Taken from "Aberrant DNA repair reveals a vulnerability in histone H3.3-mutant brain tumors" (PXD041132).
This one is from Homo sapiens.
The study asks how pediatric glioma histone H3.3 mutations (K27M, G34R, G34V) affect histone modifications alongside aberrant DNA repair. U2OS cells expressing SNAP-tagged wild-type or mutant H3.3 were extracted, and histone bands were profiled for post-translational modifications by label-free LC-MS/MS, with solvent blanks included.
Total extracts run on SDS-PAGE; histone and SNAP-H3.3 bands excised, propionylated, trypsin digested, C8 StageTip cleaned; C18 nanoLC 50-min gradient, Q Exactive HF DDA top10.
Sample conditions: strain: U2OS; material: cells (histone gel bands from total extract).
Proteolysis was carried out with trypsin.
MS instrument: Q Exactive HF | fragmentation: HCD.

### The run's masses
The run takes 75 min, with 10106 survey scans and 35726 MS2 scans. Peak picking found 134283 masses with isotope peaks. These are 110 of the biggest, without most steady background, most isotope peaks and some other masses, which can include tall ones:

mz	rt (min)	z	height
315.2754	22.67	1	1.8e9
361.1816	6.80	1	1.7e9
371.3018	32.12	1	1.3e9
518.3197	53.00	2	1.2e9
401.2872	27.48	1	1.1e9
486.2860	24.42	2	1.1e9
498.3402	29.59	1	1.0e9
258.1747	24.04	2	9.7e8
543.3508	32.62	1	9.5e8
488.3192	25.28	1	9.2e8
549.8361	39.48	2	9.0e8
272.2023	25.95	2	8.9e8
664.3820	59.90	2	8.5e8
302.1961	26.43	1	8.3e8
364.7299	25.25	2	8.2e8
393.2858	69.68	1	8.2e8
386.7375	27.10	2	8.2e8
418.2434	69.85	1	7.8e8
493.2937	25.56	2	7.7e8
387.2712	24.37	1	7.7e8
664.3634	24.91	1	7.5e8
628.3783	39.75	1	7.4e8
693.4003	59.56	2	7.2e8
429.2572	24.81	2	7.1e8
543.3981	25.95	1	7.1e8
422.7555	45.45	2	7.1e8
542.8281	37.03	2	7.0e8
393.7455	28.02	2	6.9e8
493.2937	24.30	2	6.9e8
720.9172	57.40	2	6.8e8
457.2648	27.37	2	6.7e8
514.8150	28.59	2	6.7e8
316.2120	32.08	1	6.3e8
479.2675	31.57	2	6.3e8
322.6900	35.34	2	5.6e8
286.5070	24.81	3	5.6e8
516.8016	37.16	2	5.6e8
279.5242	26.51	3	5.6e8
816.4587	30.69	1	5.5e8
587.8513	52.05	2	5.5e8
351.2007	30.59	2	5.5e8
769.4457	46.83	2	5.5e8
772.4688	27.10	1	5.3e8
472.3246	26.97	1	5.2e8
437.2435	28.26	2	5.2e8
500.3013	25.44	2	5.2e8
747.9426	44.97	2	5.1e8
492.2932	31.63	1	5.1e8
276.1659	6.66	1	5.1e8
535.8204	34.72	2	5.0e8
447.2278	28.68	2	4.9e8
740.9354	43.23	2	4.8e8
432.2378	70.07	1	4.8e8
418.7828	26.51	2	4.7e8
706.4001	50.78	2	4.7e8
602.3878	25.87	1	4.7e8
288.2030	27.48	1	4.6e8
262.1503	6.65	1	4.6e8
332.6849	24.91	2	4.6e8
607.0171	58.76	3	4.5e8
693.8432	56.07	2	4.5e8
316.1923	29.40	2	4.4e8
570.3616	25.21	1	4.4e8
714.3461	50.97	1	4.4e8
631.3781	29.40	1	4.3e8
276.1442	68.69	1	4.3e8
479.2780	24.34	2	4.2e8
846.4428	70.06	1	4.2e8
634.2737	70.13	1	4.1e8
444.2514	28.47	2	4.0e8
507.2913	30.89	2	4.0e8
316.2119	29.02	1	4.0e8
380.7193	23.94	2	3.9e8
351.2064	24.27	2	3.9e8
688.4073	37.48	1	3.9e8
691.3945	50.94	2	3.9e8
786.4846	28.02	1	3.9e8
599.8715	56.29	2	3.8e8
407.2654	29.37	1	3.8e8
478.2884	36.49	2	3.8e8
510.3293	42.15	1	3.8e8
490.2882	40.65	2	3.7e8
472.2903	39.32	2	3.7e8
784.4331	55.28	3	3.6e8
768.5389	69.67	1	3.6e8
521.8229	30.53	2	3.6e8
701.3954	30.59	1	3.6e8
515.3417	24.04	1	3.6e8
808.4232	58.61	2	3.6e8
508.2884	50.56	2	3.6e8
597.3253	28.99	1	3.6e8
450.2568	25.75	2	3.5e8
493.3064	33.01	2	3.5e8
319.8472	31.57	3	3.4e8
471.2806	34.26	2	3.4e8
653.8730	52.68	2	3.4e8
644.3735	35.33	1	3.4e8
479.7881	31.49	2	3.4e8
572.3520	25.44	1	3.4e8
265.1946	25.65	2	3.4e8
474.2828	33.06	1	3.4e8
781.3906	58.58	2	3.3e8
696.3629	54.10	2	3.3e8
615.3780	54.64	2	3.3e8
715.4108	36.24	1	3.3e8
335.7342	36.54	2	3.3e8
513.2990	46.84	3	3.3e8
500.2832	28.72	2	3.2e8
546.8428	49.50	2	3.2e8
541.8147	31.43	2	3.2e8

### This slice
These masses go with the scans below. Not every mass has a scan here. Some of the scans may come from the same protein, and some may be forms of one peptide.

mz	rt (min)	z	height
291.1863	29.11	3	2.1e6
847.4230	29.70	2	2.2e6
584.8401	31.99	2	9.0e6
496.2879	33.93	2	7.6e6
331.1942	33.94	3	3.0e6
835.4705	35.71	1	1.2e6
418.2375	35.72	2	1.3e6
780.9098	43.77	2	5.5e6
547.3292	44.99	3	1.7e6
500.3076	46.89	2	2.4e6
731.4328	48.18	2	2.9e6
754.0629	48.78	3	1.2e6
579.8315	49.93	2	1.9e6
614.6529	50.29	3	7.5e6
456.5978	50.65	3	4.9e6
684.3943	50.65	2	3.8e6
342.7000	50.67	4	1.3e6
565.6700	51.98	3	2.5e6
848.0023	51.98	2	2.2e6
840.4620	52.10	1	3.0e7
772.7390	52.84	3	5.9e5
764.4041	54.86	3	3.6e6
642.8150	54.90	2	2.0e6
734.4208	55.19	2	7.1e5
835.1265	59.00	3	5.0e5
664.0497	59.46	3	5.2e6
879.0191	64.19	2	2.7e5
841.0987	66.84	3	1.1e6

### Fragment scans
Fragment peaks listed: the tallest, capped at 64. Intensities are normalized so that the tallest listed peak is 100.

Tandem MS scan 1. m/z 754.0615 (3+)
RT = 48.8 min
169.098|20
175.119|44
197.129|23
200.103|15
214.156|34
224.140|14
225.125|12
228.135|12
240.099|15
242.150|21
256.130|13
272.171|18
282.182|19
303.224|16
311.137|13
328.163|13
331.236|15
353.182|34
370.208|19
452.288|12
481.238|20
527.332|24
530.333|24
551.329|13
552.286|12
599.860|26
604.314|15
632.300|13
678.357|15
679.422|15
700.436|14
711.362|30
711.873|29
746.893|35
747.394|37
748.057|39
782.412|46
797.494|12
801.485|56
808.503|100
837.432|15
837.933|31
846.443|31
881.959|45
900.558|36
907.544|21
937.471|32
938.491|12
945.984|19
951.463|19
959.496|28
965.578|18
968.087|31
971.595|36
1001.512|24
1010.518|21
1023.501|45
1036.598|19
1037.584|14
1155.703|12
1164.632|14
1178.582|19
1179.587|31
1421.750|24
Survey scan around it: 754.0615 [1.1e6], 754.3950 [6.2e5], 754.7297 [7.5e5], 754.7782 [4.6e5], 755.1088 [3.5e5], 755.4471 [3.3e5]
Ranked matches:
  QLQQAQAAGAEQEVEKFTKR: confident, 99%
Peaks accounted for: y1+ at 175.119, y4+ at 551.329, y5+ at 679.422, y7+ at 907.544, y8+ at 1036.598, y9+ at 1164.632, y12+ at 1421.750, y12++ at 711.362, y13++ at 746.893, y14++ at 782.412, y15++ at 846.443, y16++ at 881.959, y17++ at 945.984, b2+ at 242.150, b3+ at 370.208, y15-H2O++ at 837.432, y15-NH3++ at 837.933, y17-NH3++ at 937.471, y18-NH3++ at 1001.512, b2-H2O+ at 224.140, b2-NH3+ at 225.125, b3-NH3+ at 353.182, b4-NH3+ at 481.238, b5-NH3+ at 552.286, a2+ at 214.156, precursor-H2O+++ at 748.057, internal QA at 200.103, internal QQA at 328.163, y13++ M+1 at 747.394

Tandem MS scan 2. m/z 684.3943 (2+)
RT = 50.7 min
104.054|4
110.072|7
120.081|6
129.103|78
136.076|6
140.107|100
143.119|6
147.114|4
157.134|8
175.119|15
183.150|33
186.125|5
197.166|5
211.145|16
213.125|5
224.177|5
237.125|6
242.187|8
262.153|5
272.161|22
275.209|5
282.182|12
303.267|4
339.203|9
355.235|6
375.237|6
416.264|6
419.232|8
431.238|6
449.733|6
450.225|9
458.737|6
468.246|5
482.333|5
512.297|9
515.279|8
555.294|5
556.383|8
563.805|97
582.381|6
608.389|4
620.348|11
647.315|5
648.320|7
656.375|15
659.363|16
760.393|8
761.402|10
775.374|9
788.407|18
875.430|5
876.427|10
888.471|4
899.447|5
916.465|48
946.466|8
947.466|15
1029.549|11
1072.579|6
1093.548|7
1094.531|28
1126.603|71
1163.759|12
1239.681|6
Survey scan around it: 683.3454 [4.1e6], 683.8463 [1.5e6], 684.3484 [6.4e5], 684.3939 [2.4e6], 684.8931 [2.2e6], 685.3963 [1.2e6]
Ranked matches:
  KLPIQEFHLSR: confident, 99%
Peaks accounted for: y1+ at 175.119, y2+ at 262.153, y3+ at 375.237, y4+ at 512.297, y5+ at 659.363, y6+ at 788.407, y7+ at 916.465, y7++ at 458.737, y8+ at 1029.549, y8++ at 515.279, y9+ at 1126.603, y9++ at 563.805, y10+ at 1239.681, y10++ at 620.348, b2+ at 242.187, y7-NH3+ at 899.447, y7-H2O++ at 449.733, y7-NH3++ at 450.225, y9-NH3++ at 555.294, b2-H2O+ at 224.177, b5-NH3++ at 282.182, internal LP-CO at 183.150, internal LP at 211.145, internal PIQ at 339.203, internal PIQE at 468.246, imm. H at 110.072, imm. F at 120.081

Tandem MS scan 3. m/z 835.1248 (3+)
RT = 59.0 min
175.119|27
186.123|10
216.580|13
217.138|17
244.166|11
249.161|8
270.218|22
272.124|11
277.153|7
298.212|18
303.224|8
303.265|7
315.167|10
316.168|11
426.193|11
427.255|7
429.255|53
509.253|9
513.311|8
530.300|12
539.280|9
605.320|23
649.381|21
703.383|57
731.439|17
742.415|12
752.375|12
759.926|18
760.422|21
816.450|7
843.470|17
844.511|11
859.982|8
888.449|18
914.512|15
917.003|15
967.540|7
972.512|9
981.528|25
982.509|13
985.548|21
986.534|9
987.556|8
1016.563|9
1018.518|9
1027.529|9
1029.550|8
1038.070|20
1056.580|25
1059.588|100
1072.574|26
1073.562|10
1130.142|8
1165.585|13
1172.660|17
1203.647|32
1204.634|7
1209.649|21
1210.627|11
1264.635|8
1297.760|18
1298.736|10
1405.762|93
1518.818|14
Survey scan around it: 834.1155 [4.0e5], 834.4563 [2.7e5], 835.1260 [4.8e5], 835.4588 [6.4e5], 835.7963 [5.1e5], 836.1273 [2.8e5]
Ranked matches:
  LMK[+56.0262]LENSIIPVHK[+56.0262]QTENLQR: fairly confident, 90%
Peaks accounted for: y1+ at 175.119, y4+ at 530.300, y7+ at 888.449, y8+ at 1072.574, y9+ at 1209.649, y9++ at 605.320, y11+ at 1405.762, y11++ at 703.383, y12+ at 1518.818, y12++ at 759.926, y13++ at 816.450, y14++ at 859.982, y15++ at 917.003, y16++ at 981.528, y17++ at 1038.070, y18++ at 1130.142, b3+ at 429.255, b8+ at 985.548, b16++ at 987.556, y16-H2O++ at 972.512, y17-NH3++ at 1029.550, b8-H2O+ at 967.540, b15-NH3++ at 914.512, a2+ at 217.138, internal K[+56.0262]L-CO at 270.218, internal K[+56.0262]L at 298.212, internal NSI at 315.167, internal MK[+56.0262] at 316.168, internal K[+56.0262]LE at 427.255, y12++ M+1 at 760.422

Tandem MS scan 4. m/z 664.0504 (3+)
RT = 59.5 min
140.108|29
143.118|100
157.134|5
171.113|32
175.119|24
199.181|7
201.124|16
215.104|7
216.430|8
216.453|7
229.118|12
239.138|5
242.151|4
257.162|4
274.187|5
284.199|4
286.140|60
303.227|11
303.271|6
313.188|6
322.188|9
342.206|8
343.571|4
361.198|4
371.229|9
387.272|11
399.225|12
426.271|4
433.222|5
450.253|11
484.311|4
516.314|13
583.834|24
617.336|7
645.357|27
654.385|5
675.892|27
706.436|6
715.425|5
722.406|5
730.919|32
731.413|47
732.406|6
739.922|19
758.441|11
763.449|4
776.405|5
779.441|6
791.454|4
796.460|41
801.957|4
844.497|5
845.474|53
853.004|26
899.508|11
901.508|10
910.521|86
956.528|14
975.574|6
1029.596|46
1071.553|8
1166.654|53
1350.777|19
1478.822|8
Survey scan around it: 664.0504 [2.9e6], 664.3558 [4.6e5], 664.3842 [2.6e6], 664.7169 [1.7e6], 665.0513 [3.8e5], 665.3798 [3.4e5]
Ranked matches:
  AVDLIQK[+56.0262]HK[+56.0262]SIEEIVR: fairly confident, 90%
Peaks accounted for: y1+ at 175.119, y2+ at 274.187, y3+ at 387.272, y4+ at 516.314, y5+ at 645.357, y6+ at 758.441, y7+ at 845.474, y8+ at 1029.596, y9+ at 1166.654, y9++ at 583.834, y10+ at 1350.777, y10++ at 675.892, y11+ at 1478.822, y11++ at 739.922, y12++ at 796.460, y13++ at 853.004, y14++ at 910.521, b2+ at 171.113, b3+ at 286.140, b4+ at 399.225, y2-NH3+ at 257.162, y11-H2O++ at 730.919, y11-NH3++ at 731.413, y13-NH3++ at 844.497, y14-H2O++ at 901.508, b15-H2O++ at 899.508, a2+ at 143.118, a4+ at 371.229, internal SI at 201.124, internal VD at 215.104, internal DL at 229.118, internal IQ at 242.151, internal QK[+56.0262] at 313.188, internal K[+56.0262]H at 322.188, internal DLI at 342.206, internal IQK[+56.0262] at 426.271

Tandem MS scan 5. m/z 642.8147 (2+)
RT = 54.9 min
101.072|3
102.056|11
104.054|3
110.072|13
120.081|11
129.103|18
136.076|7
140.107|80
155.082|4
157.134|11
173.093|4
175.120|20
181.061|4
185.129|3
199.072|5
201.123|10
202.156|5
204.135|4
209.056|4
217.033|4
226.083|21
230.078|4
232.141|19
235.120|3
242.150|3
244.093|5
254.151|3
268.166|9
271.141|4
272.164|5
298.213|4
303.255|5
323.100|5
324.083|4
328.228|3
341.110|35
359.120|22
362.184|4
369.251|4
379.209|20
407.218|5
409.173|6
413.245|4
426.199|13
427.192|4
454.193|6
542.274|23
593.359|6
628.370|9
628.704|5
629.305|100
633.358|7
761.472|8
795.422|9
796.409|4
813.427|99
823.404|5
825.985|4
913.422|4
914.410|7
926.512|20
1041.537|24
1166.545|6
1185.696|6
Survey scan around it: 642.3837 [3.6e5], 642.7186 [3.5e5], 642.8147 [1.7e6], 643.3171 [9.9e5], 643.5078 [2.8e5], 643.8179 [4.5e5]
Ranked matches:
  ENDIK[+56.0262]SYFGR: fairly confident, 90%
Peaks accounted for: y1+ at 175.120, y2+ at 232.141, y3+ at 379.209, y4+ at 542.274, y5+ at 629.305, y6+ at 813.427, y6++ at 407.218, y7+ at 926.512, y8+ at 1041.537, b2+ at 244.093, b3+ at 359.120, y3-NH3+ at 362.184, y6-H2O+ at 795.422, b2-H2O+ at 226.083, b3-H2O+ at 341.110, b4-H2O+ at 454.193, a1+ at 102.056, internal ND at 230.078, internal IK[+56.0262] at 298.213, imm. F at 120.081, imm. Y at 136.076

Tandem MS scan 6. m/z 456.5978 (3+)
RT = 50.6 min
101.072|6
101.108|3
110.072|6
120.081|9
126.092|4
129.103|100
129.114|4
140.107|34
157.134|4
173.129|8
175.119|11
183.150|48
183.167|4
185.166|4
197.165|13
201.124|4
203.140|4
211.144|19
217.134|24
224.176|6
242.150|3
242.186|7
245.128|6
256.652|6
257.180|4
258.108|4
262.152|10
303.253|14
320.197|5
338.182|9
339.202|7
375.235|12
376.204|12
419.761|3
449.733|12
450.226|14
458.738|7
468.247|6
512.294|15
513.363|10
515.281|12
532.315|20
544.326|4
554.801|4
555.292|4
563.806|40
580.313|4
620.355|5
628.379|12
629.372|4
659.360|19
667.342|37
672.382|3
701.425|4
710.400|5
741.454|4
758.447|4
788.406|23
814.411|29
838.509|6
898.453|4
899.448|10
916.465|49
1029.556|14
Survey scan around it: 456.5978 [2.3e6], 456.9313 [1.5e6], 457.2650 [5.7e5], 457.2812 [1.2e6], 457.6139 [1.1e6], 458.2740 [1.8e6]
Same neutral mass as scan 2, at another charge and at about the same time. The peaks in common include that scan's y5+, y6+, y7+, y7++, y8+, y8++, y9++ and y10++.
Ranked matches:
  KLPIQEFHLSR: confident, 99%
Peaks accounted for: y1+ at 175.119, y2+ at 262.152, y3+ at 375.235, y4+ at 512.294, y4++ at 256.652, y5+ at 659.360, y6+ at 788.406, y7+ at 916.465, y7++ at 458.738, y8+ at 1029.556, y8++ at 515.281, y9++ at 563.806, y9+++ at 376.204, y10++ at 620.355, b2+ at 242.186, y2-NH3+ at 245.128, y7-H2O+ at 898.453, y7-NH3+ at 899.448, y7-H2O++ at 449.733, y7-NH3++ at 450.226, y9-H2O++ at 554.801, y9-NH3++ at 555.292, b2-H2O+ at 224.176, a1+ at 101.108, internal HLS at 338.182, internal PIQ at 339.202, internal PIQE at 468.247, imm. Q at 101.072, imm. H at 110.072, imm. F at 120.081, imm. R at 129.114

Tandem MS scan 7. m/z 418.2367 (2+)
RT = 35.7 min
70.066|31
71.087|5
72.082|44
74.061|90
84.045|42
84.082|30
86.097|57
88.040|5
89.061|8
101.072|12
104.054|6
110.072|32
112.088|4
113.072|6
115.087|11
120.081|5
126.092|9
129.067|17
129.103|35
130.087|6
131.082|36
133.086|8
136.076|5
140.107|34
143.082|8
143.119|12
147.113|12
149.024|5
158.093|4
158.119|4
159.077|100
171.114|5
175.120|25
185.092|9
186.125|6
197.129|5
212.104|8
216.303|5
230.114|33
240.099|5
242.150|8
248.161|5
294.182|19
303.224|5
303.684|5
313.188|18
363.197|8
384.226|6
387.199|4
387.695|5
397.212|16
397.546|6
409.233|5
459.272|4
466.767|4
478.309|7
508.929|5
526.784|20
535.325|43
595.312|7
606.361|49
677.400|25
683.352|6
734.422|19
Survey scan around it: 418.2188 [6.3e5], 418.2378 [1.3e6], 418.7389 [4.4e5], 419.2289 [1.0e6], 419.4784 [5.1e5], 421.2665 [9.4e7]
Ranked matches:
  TGAAGK[+56.0262]FK: fairly confident, 90%
Peaks accounted for: y1+ at 147.113, y2+ at 294.182, y3+ at 478.309, y4+ at 535.325, y5+ at 606.361, y5++ at 303.684, y6+ at 677.400, y7+ at 734.422, b2+ at 159.077, b3+ at 230.114, y1-H2O+ at 129.103, y1-NH3+ at 130.087, b3-H2O+ at 212.104, a1+ at 74.061, a2+ at 131.082, precursor-H2O++ at 409.233, internal GA-CO at 101.072, internal AA-CO at 115.087, internal GA at 129.067, internal AA at 143.082, internal GK[+56.0262] at 242.150, internal AGK[+56.0262] at 313.188, internal AAGK[+56.0262] at 384.226, imm. K-NH3 at 84.082, imm. F at 120.081

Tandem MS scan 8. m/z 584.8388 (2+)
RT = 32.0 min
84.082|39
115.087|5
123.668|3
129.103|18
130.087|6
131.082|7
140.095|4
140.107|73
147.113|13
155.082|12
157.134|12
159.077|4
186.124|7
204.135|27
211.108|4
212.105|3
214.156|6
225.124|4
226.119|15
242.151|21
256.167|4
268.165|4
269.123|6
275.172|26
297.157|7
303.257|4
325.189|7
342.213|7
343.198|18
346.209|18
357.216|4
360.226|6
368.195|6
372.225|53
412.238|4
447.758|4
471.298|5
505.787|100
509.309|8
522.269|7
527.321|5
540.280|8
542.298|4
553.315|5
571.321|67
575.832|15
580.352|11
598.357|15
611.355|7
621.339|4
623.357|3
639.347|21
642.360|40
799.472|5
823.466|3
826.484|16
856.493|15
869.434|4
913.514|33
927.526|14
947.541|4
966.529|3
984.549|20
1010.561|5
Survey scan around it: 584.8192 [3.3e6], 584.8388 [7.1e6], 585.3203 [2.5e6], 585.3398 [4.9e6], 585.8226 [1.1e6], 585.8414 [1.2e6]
Ranked matches:
  K[+56.0262]GTK[+56.0262]APQAAGK: leaning, 75%
  [+56.0262]-KGTK[+56.0262]APQAAGK: doubtful, 10%
Peaks accounted for (best match): y1+ at 147.113, y2+ at 204.135, y3+ at 275.172, y4+ at 346.209, y6+ at 571.321, y7+ at 642.360, y8+ at 826.484, y9+ at 927.526, y10+ at 984.549, b2+ at 242.151, b3+ at 343.198, b4+ at 527.321, b5+ at 598.357, b7+ at 823.466, b7++ at 412.238, b8++ at 447.758, y1-H2O+ at 129.103, y1-NH3+ at 130.087, y2-H2O+ at 186.124, b2-NH3+ at 225.124, b3-H2O+ at 325.189, b4-H2O+ at 509.309, b5-H2O+ at 580.352, b9-H2O+ at 947.541, a1+ at 157.134, a2+ at 214.156, precursor-H2O++ at 575.832, internal GT-CO at 131.082, internal GT at 159.077, internal PQ at 226.119, internal K[+56.0262]A at 256.167, internal APQ at 297.157, internal TK[+56.0262]A at 357.216, internal APQA at 368.195, imm. K-NH3 at 84.082

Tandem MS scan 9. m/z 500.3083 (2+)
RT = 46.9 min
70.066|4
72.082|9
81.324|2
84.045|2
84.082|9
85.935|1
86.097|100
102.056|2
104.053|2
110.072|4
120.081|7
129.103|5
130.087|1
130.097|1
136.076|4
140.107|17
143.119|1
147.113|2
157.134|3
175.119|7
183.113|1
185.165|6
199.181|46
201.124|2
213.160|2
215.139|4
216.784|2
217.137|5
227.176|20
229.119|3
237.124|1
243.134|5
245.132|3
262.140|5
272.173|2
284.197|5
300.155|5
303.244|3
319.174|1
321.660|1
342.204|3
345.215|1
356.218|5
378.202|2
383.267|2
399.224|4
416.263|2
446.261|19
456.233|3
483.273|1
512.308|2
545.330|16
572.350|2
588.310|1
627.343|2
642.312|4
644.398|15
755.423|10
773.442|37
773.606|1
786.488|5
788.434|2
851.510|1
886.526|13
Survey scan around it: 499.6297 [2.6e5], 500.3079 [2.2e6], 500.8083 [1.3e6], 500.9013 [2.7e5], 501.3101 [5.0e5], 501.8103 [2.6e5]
Ranked matches:
  ILEVVK[+56.0262]DK: fairly confident, 90%
Peaks accounted for: y1+ at 147.113, y2+ at 262.140, y3+ at 446.261, y4+ at 545.330, y5+ at 644.398, y6+ at 773.442, y7+ at 886.526, b2+ at 227.176, b3+ at 356.218, y1-H2O+ at 129.103, y1-NH3+ at 130.087, a2+ at 199.181, internal EV-CO at 201.124, internal LE-CO at 215.139, internal EV at 229.119, internal LE at 243.134, internal VK[+56.0262] at 284.197, internal K[+56.0262]D at 300.155, internal LEV at 342.204, internal VVK[+56.0262] at 383.267, internal VK[+56.0262]D at 399.224, internal EVVK[+56.0262] at 512.308, imm. V at 72.082, imm. E-H2O at 84.045, imm. K-NH3 at 84.082, imm. L/I at 86.097, imm. E at 102.056

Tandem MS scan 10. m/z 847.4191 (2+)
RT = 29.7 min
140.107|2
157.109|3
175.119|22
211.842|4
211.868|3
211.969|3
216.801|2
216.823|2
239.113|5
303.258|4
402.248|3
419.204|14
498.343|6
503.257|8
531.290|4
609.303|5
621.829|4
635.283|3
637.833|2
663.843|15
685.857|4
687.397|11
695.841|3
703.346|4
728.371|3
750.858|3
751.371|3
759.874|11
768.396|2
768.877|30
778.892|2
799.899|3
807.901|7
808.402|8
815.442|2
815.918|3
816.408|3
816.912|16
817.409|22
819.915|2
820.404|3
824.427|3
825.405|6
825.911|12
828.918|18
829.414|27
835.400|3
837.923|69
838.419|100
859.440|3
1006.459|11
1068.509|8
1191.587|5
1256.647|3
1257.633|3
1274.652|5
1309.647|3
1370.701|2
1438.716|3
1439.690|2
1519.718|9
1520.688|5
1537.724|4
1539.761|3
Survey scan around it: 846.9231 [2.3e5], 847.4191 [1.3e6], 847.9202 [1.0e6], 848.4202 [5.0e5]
Ranked matches:
  HTEGK[+56.0262]PERAEAQER: fairly confident, 90%
Peaks accounted for: y1+ at 175.119, y4+ at 503.257, y6+ at 703.346, y7+ at 859.440, y11++ at 663.843, y12++ at 728.371, y13++ at 778.892, b2+ at 239.113, b5+ at 609.303, b7+ at 835.400, b10+ at 1191.587, b12++ at 695.841, b13+ at 1519.718, y1-H2O+ at 157.109, y9-NH3+ at 1068.509, y11-NH3+ at 1309.647, y12-NH3+ at 1438.716, y13-NH3+ at 1539.761, precursor-H2O++ at 838.419

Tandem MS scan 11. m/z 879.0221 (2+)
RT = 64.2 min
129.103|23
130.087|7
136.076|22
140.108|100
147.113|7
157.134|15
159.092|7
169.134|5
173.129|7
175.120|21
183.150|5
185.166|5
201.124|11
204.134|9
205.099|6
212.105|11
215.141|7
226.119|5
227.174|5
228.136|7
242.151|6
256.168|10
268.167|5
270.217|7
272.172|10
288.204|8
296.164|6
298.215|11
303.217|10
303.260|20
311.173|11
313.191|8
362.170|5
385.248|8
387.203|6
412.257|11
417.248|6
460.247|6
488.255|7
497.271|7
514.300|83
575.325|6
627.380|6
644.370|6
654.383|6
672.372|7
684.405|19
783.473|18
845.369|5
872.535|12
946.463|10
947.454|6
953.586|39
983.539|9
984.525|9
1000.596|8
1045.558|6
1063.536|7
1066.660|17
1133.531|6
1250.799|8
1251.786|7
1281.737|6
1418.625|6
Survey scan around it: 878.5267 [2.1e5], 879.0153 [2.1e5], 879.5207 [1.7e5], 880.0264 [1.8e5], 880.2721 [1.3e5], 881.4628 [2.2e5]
Ranked matches:
  FGTSLK[+56.0262]IGIVGLPNVGK at M+1: fairly confident, 90%
Peaks accounted for: y1+ at 147.113, y2+ at 204.134, y4+ at 417.248, y5+ at 514.300, y6+ at 627.380, y7+ at 684.405, y8+ at 783.473, y10+ at 953.586, y11+ at 1066.660, y12+ at 1250.799, b2+ at 205.099, y1-H2O+ at 129.103, y1-NH3+ at 130.087, y5-NH3+ at 497.271, b5-H2O+ at 488.255, b6-H2O+ at 672.372, internal GLP at 268.167, internal PNV at 311.173, internal SLK[+56.0262] at 385.248

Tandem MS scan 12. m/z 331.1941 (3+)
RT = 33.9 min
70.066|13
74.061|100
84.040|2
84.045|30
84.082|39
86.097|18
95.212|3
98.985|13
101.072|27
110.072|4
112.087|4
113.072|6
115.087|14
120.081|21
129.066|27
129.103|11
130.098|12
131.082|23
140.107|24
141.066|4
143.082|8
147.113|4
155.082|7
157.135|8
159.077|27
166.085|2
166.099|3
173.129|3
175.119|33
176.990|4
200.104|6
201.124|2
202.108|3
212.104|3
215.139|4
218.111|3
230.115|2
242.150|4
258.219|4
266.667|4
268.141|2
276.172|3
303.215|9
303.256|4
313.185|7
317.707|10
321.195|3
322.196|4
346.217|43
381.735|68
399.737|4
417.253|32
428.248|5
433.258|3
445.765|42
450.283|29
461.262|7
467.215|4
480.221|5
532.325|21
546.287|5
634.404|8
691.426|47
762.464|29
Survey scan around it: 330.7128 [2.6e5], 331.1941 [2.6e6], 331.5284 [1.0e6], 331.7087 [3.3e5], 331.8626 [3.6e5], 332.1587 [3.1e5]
Compared with scan 7, the neutral mass is about 156.10 Da heavier. The peaks in common include scan 7's b2+ and b3+. Shifted by that mass: that scan's y1+ to 303.215 (y2+ here), y2+ to 450.283 (y3+ here), y3+ to 634.404 (y4+ here), y4+ to 691.426 (y5+ here), y5+ to 762.464 (y6+ here).
Ranked matches:
  TGAAGK[+56.0262]FKR: fairly confident, 90%
Peaks accounted for: y1+ at 175.119, y2+ at 303.215, y3+ at 450.283, y4+ at 634.404, y4++ at 317.707, y5+ at 691.426, y5++ at 346.217, y6+ at 762.464, y6++ at 381.735, y7++ at 417.253, y8++ at 445.765, b2+ at 159.077, b3+ at 230.115, y3-NH3+ at 433.258, b2-H2O+ at 141.066, b3-H2O+ at 212.104, a1+ at 74.061, a2+ at 131.082, internal GA-CO at 101.072, internal AA-CO at 115.087, internal GA at 129.066, internal AA at 143.082, internal GAA at 200.104, internal GK[+56.0262] at 242.150, internal FK at 276.172, internal AGK[+56.0262] at 313.185, imm. K-NH3 at 84.082, imm. R-NH3 at 112.087, imm. F at 120.081

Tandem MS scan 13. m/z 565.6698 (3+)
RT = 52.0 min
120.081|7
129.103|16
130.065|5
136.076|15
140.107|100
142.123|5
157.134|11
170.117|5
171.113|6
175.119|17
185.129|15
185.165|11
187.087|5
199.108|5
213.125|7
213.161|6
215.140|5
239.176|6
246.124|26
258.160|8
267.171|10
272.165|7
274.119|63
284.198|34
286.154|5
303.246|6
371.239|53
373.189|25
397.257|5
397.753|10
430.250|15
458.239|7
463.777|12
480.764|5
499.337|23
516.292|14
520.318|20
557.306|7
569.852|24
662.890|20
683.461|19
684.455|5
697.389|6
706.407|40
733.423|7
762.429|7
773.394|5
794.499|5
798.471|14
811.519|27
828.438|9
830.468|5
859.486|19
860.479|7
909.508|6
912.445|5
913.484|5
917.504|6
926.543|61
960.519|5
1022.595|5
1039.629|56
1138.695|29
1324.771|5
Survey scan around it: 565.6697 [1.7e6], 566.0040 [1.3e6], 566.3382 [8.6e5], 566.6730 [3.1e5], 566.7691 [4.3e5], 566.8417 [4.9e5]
Ranked matches:
  VK[+56.0262]SWVIDQK[+56.0262]KPVR: fairly confident, 90%
Peaks accounted for: y1+ at 175.119, y3+ at 371.239, y4+ at 499.337, y5+ at 683.461, y6+ at 811.519, y7+ at 926.543, y7++ at 463.777, y8+ at 1039.629, y8++ at 520.318, y9+ at 1138.695, y9++ at 569.852, y11++ at 706.407, y12++ at 798.471, b2+ at 284.198, b4+ at 557.306, b10+ at 1324.771, b10++ at 662.890, y6-NH3+ at 794.499, y6-NH3++ at 397.753, y7-NH3+ at 909.508, y8-NH3+ at 1022.595, b2-NH3+ at 267.171, internal VI-CO at 185.165, internal VI at 213.161, internal SW-CO at 246.124, internal WV-CO at 258.160, internal SW at 274.119, internal WV at 286.154, internal SWV at 373.189, internal K[+56.0262]SW at 458.239

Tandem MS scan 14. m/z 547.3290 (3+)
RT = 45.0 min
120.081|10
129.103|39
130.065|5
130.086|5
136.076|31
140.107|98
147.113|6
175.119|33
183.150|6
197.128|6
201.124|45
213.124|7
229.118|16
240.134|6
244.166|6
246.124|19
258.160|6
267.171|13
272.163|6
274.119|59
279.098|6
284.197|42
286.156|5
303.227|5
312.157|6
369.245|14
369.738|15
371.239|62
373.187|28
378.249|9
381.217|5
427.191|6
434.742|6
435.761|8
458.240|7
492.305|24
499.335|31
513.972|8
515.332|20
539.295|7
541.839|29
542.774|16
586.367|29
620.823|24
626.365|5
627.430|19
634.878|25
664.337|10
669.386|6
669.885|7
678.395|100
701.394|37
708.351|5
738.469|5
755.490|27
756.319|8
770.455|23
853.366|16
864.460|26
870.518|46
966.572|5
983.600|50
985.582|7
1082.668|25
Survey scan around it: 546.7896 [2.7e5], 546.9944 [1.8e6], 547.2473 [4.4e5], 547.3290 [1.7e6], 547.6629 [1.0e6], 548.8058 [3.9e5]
Ranked matches:
  VK[+56.0262]SWVIDQKKPVR at M+1: fairly confident, 90%
Peaks accounted for: y1+ at 175.119, y3+ at 371.239, y4+ at 499.335, y5+ at 627.430, y6+ at 755.490, y6++ at 378.249, y7+ at 870.518, y7++ at 435.761, y8+ at 983.600, y8++ at 492.305, y9+ at 1082.668, y9++ at 541.839, y11++ at 678.395, y12++ at 770.455, y12+++ at 513.972, b2+ at 284.197, b10++ at 634.878, y6-NH3+ at 738.469, y6-NH3++ at 369.738, y8-NH3+ at 966.572, y11-H2O++ at 669.386, y11-NH3++ at 669.885, b2-NH3+ at 267.171, b4-H2O+ at 539.295, b10-NH3++ at 626.365, internal PV at 197.128, internal ID-CO at 201.124, internal ID at 229.118, internal K[+56.0262]S-CO at 244.166, internal SW-CO at 246.124, internal WV-CO at 258.160, internal K[+56.0262]S at 272.163, internal SW at 274.119, internal WV at 286.156, internal SWV at 373.187, internal K[+56.0262]SW at 458.240

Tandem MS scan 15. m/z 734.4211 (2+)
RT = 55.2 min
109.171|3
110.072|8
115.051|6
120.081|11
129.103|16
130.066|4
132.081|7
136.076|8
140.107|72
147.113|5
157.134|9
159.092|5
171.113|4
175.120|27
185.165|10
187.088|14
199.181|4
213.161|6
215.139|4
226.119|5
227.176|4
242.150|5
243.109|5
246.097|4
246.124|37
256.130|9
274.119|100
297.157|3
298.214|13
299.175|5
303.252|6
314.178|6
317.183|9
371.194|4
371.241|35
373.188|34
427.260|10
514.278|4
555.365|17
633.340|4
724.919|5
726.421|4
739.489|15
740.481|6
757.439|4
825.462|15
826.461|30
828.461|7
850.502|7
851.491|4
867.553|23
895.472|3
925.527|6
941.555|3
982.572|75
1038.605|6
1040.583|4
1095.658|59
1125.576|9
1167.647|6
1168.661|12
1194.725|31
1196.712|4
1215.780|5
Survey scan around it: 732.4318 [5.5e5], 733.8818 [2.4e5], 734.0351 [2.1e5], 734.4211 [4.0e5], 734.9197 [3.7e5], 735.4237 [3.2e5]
Ranked matches:
  SWVIDQK[+56.0262]K[+56.0262]PVR: fairly confident, 90%
Peaks accounted for: y1+ at 175.120, y3+ at 371.241, y4+ at 555.365, y5+ at 739.489, y6+ at 867.553, y7+ at 982.572, y8+ at 1095.658, y9+ at 1194.725, b2+ at 274.119, b3+ at 373.188, b7-H2O+ at 895.472, a2+ at 246.124, internal VI-CO at 185.165, internal VI at 213.161, imm. W at 159.092

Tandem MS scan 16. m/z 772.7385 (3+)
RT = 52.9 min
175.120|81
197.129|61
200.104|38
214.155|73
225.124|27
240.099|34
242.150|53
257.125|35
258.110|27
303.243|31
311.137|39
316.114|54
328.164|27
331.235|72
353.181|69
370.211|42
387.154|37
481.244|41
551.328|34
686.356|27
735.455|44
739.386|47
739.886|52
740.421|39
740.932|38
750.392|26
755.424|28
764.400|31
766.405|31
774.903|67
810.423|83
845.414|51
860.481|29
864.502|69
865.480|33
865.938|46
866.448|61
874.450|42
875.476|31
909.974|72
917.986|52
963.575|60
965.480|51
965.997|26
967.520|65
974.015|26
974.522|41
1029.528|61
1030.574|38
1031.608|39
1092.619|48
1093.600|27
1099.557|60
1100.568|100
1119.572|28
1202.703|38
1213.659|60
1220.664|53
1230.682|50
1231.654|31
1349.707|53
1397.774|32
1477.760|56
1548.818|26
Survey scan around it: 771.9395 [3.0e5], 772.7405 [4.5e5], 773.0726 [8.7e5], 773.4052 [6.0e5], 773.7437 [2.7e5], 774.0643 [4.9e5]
Against scan 1, this peptide measures about 56.03 Da heavier. The peaks in common include that scan's b2+, b3+, y1+ and y4+. Moved by the same mass: scan 1's y5+ to 735.455, y7+ to 963.575, y8+ to 1092.619, y9+ to 1220.664, y12+ to 1477.760.
Ranked matches:
  QLQQAQAAGAEQEVEK[+56.0262]FTKR: fairly confident, 85%
  other: doubtful, 15%
Peaks accounted for: y1+ at 175.120, y4+ at 551.328, y5+ at 735.455, y6+ at 864.502, y7+ at 963.575, y8+ at 1092.619, y9+ at 1220.664, y10+ at 1349.707, y12+ at 1477.760, y12++ at 739.386, y13+ at 1548.818, y13++ at 774.903, y14++ at 810.423, y15++ at 874.450, y16++ at 909.974, y17++ at 974.015, b2+ at 242.150, b3+ at 370.211, y13-NH3++ at 766.405, y15-NH3++ at 865.938, y17-NH3++ at 965.480, y18-NH3++ at 1029.528, b2-NH3+ at 225.124, b3-NH3+ at 353.181, b4-NH3+ at 481.244, b7-H2O+ at 750.392, a2+ at 214.155, internal QA at 200.104, internal EQ-H2O at 240.099, internal QQ at 257.125, internal EQ at 258.110, internal QQA at 328.164, internal EQE at 387.154, y12++ M+1 at 739.886, y15-NH3++ M+1 at 866.448, y17++ M+1 at 974.522

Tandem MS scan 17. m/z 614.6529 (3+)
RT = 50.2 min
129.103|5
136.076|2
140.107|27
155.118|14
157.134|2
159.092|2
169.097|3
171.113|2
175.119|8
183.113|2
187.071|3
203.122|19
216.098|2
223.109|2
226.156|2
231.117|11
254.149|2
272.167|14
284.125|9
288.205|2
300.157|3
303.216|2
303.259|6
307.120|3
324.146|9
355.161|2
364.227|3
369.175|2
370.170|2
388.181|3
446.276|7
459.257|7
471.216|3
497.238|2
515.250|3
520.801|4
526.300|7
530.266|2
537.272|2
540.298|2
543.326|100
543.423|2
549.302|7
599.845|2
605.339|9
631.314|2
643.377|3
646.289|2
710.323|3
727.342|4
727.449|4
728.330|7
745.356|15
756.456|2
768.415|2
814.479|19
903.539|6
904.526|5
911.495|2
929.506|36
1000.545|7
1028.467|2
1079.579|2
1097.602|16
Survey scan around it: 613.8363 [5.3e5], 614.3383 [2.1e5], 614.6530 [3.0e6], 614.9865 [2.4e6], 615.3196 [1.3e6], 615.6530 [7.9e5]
Ranked matches:
  VMLGETNPADSK[+56.0262]PGTIR: fairly confident, 90%
Peaks accounted for: y1+ at 175.119, y2+ at 288.205, y4+ at 446.276, y5+ at 543.326, y5++ at 272.167, y6+ at 727.449, y6++ at 364.227, y7+ at 814.479, y8+ at 929.506, y9+ at 1000.545, y10+ at 1097.602, y10++ at 549.302, b2+ at 231.117, b5+ at 530.266, b6+ at 631.314, b7+ at 745.356, b10+ at 1028.467, y5-NH3+ at 526.300, y8-H2O+ at 911.495, y10-H2O+ at 1079.579, y10-H2O++ at 540.298, b7-NH3+ at 728.330, a2+ at 203.122, internal PA at 169.097, internal LG at 171.113, internal GE at 187.071, internal TN at 216.098, internal PAD at 284.125, internal LGE at 300.157

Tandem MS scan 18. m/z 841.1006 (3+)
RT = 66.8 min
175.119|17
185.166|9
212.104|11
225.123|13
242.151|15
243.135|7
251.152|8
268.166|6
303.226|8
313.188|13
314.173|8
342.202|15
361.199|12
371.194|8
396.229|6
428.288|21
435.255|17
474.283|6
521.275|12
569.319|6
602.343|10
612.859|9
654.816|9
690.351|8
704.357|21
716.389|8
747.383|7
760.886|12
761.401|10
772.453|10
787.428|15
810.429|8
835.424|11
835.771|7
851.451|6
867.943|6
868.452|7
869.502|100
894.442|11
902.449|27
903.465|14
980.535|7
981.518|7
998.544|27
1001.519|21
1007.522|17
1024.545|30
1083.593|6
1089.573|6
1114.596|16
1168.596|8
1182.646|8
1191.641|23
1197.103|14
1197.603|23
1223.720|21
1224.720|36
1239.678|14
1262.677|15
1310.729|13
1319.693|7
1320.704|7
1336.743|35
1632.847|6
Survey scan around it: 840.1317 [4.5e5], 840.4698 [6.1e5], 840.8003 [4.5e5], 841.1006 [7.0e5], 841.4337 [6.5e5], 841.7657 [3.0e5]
Ranked matches:
  KGPEFTREFESVLVDAFSHVAR: fairly confident, 90%
Peaks accounted for: y1+ at 175.119, y5+ at 569.319, y6+ at 716.389, y7+ at 787.428, y8+ at 902.449, y9+ at 1001.519, y10+ at 1114.596, y20++ at 1168.596, y21++ at 1197.103, b11++ at 654.816, b12++ at 704.357, b13++ at 760.886, b14++ at 810.429, b15++ at 867.943, b16++ at 903.465, b16-H2O++ at 894.442, precursor-NH3+++ at 835.424, y21++ M+1 at 1197.603

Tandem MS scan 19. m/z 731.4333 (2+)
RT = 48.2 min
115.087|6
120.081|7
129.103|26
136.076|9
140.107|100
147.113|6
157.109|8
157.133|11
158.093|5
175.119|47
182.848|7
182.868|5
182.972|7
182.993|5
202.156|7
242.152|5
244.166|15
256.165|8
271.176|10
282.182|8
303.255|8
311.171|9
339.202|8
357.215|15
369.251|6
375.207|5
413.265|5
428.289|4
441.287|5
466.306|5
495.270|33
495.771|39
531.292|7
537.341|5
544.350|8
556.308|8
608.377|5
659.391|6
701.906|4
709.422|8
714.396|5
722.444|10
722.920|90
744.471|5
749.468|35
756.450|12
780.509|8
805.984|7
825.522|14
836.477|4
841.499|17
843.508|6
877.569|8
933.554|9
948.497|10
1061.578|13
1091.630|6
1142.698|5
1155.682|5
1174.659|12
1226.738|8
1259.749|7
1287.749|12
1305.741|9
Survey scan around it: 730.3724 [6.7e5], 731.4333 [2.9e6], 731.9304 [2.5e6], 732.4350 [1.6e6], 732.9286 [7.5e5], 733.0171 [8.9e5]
Ranked matches:
  K[+56.0262]GGDGIKPPPIIGR at M+1: doubtful, 35%
  RTVLPEFLAFLR: doubtful, 10%
  KGGDGIK[+56.0262]PPPIIGR at M+1: doubtful, 5%
  other: tentative, 50%
Peaks accounted for (best match): y1+ at 175.119, y7+ at 749.468, y8+ at 877.569, b2+ at 242.152, y1-H2O+ at 157.109, y1-NH3+ at 158.093, y4-NH3+ at 441.287, a1+ at 157.133, a3+ at 271.176

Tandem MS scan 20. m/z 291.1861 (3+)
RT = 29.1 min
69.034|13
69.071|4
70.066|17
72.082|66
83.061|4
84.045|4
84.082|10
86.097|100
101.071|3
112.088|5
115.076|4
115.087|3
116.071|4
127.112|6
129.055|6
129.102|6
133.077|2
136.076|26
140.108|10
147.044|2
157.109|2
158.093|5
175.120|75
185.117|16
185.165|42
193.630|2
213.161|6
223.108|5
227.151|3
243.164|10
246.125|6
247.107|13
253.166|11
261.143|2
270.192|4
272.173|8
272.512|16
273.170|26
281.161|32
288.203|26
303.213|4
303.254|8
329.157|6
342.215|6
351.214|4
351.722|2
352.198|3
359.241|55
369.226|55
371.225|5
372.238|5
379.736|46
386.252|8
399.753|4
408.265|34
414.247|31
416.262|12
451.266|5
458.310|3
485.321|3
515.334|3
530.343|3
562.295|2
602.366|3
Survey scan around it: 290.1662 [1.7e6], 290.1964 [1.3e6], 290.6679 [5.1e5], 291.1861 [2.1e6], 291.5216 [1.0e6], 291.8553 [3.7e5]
Ranked matches:
  IRSGVK[+56.0262]R: fairly confident, 90%
Peaks accounted for: y1+ at 175.120, y2+ at 359.241, y3+ at 458.310, y4+ at 515.334, y5+ at 602.366, y6++ at 379.736, b2+ at 270.192, b4+ at 414.247, y1-H2O+ at 157.109, y1-NH3+ at 158.093, y2-NH3+ at 342.215, y6-NH3++ at 371.225, b2-NH3+ at 253.166, a4+ at 386.252, imm. V at 72.082, imm. L/I at 86.097, imm. R-NH3 at 112.088

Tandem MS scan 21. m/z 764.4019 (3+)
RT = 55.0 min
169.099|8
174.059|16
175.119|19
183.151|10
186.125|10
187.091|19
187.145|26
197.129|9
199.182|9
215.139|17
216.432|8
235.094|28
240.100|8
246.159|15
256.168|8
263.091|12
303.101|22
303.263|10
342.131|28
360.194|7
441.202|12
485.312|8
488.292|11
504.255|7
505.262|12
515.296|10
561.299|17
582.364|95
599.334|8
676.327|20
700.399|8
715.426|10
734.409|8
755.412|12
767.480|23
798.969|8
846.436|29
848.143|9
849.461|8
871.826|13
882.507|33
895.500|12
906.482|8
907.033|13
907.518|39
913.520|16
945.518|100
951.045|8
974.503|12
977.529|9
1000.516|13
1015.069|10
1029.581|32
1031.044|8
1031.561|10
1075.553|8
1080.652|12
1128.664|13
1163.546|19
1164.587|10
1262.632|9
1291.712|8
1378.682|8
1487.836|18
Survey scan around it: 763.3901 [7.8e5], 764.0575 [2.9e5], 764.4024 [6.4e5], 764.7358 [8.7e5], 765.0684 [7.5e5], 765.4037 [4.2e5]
Ranked matches:
  MMENGIKPVYVFDGKPPQLK: fairly confident, 90%
Peaks accounted for: y4+ at 485.312, y5+ at 582.364, y7+ at 767.480, y8+ at 882.507, y9+ at 1029.581, y9++ at 515.296, y10+ at 1128.664, y11+ at 1291.712, y13+ at 1487.836, y18++ at 1015.069, b2+ at 263.091, b9+ at 1000.516, b11+ at 1262.632, b15-H2O++ at 846.436, a2+ at 235.094, internal PVY at 360.194, internal KPVY at 488.292

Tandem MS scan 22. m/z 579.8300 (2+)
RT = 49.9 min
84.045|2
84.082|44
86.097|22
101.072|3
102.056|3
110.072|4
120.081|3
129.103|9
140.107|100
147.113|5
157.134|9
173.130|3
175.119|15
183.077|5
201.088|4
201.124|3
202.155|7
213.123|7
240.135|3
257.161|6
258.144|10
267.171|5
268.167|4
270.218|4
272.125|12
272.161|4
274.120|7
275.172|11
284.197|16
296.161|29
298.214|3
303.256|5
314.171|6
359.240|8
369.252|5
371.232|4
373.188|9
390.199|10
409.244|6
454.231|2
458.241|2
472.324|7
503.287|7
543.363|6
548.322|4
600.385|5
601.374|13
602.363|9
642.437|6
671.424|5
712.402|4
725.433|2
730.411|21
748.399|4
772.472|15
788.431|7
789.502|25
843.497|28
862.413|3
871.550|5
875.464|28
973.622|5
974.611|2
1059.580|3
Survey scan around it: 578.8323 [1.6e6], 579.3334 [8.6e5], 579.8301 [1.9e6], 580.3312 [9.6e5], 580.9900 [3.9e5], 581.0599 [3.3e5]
Compared with scan 13, the neutral mass is about 536.34 Da lighter. Recurring here: that scan's b2+. Moved by the same mass: that scan's y5+ to 147.113 (y1+ here), y6+ to 275.172 (y2+ here), y7+ to 390.199 (y3+ here), y8+ to 503.287 (y4+ here).
Ranked matches:
  VK[+56.0262]SWVIDQK: fairly confident, 90%
Peaks accounted for: y1+ at 147.113, y2+ at 275.172, y3+ at 390.199, y4+ at 503.287, y6+ at 788.431, y7+ at 875.464, y8+ at 1059.580, b2+ at 284.197, b3+ at 371.232, y1-H2O+ at 129.103, y2-H2O+ at 257.161, y2-NH3+ at 258.144, b2-NH3+ at 267.171, internal SWV at 373.188, internal K[+56.0262]SW at 458.241, imm. Q-NH3 at 84.045, imm. K-NH3 at 84.082, imm. L/I at 86.097, imm. Q at 101.072

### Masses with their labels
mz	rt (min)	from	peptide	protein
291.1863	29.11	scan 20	IRSGVK[+56.0262]R	FEN1
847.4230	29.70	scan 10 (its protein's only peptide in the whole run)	HTEGK[+56.0262]PERAEAQER	PINX1 (rests on one peptide)
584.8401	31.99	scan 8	K[+56.0262]GTK[+56.0262]APQAAGK (site uncertain)	OLA1
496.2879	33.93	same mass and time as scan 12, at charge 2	TGAAGK[+56.0262]FKR	FEN1
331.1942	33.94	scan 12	TGAAGK[+56.0262]FKR	FEN1
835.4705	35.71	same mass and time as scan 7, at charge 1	TGAAGK[+56.0262]FK	FEN1
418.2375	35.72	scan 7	TGAAGK[+56.0262]FK	FEN1
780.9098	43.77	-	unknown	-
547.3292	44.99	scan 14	VK[+56.0262]SWVIDQKKPVR at M+1	OLA1
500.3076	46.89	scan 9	ILEVVK[+56.0262]DK	COX5A
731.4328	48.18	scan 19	K[+56.0262]GGDGIKPPPIIGR at M+1 (only a guess)	OLA1, if the peptide is right
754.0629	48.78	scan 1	QLQQAQAAGAEQEVEKFTKR	FEN1
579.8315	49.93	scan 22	VK[+56.0262]SWVIDQK	OLA1
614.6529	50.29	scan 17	VMLGETNPADSK[+56.0262]PGTIR	NME2 (or a close relative)
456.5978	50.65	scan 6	KLPIQEFHLSR	FEN1
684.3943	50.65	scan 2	KLPIQEFHLSR	FEN1
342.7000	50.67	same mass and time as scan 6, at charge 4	KLPIQEFHLSR	FEN1
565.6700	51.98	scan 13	VK[+56.0262]SWVIDQK[+56.0262]KPVR	OLA1
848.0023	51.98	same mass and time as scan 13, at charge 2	VK[+56.0262]SWVIDQK[+56.0262]KPVR	OLA1
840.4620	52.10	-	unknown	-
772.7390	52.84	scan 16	QLQQAQAAGAEQEVEK[+56.0262]FTKR	FEN1
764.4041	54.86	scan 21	MMENGIKPVYVFDGKPPQLK	FEN1
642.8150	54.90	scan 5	ENDIK[+56.0262]SYFGR	FEN1
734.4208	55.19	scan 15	SWVIDQK[+56.0262]K[+56.0262]PVR	OLA1
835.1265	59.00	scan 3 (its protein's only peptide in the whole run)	LMK[+56.0262]LENSIIPVHK[+56.0262]QTENLQR	EXOC7 (rests on one peptide)
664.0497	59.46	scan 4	AVDLIQK[+56.0262]HK[+56.0262]SIEEIVR	FEN1
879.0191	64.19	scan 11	FGTSLK[+56.0262]IGIVGLPNVGK at M+1	OLA1
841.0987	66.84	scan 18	KGPEFTREFESVLVDAFSHVAR	RPRD1B

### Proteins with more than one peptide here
- Scans 1, 2, 4, 5, 6, 7, 12, 16, 20 and 21: 8 peptides of Flap endonuclease 1 (FEN1, P39748). These scans cover residues 20-29, 74-93, 110-129, 201-211, 246-261, 321-327 and 370-378 of its 380 residues.
- Scans 8, 11, 13, 14, 15 and 22: 5 peptides of Obg-like ATPase 1 (OLA1, Q9NTK5). These scans cover residues 19-35, 189-201 and 323-333 of its 396 residues. Scan 19 may belong here too.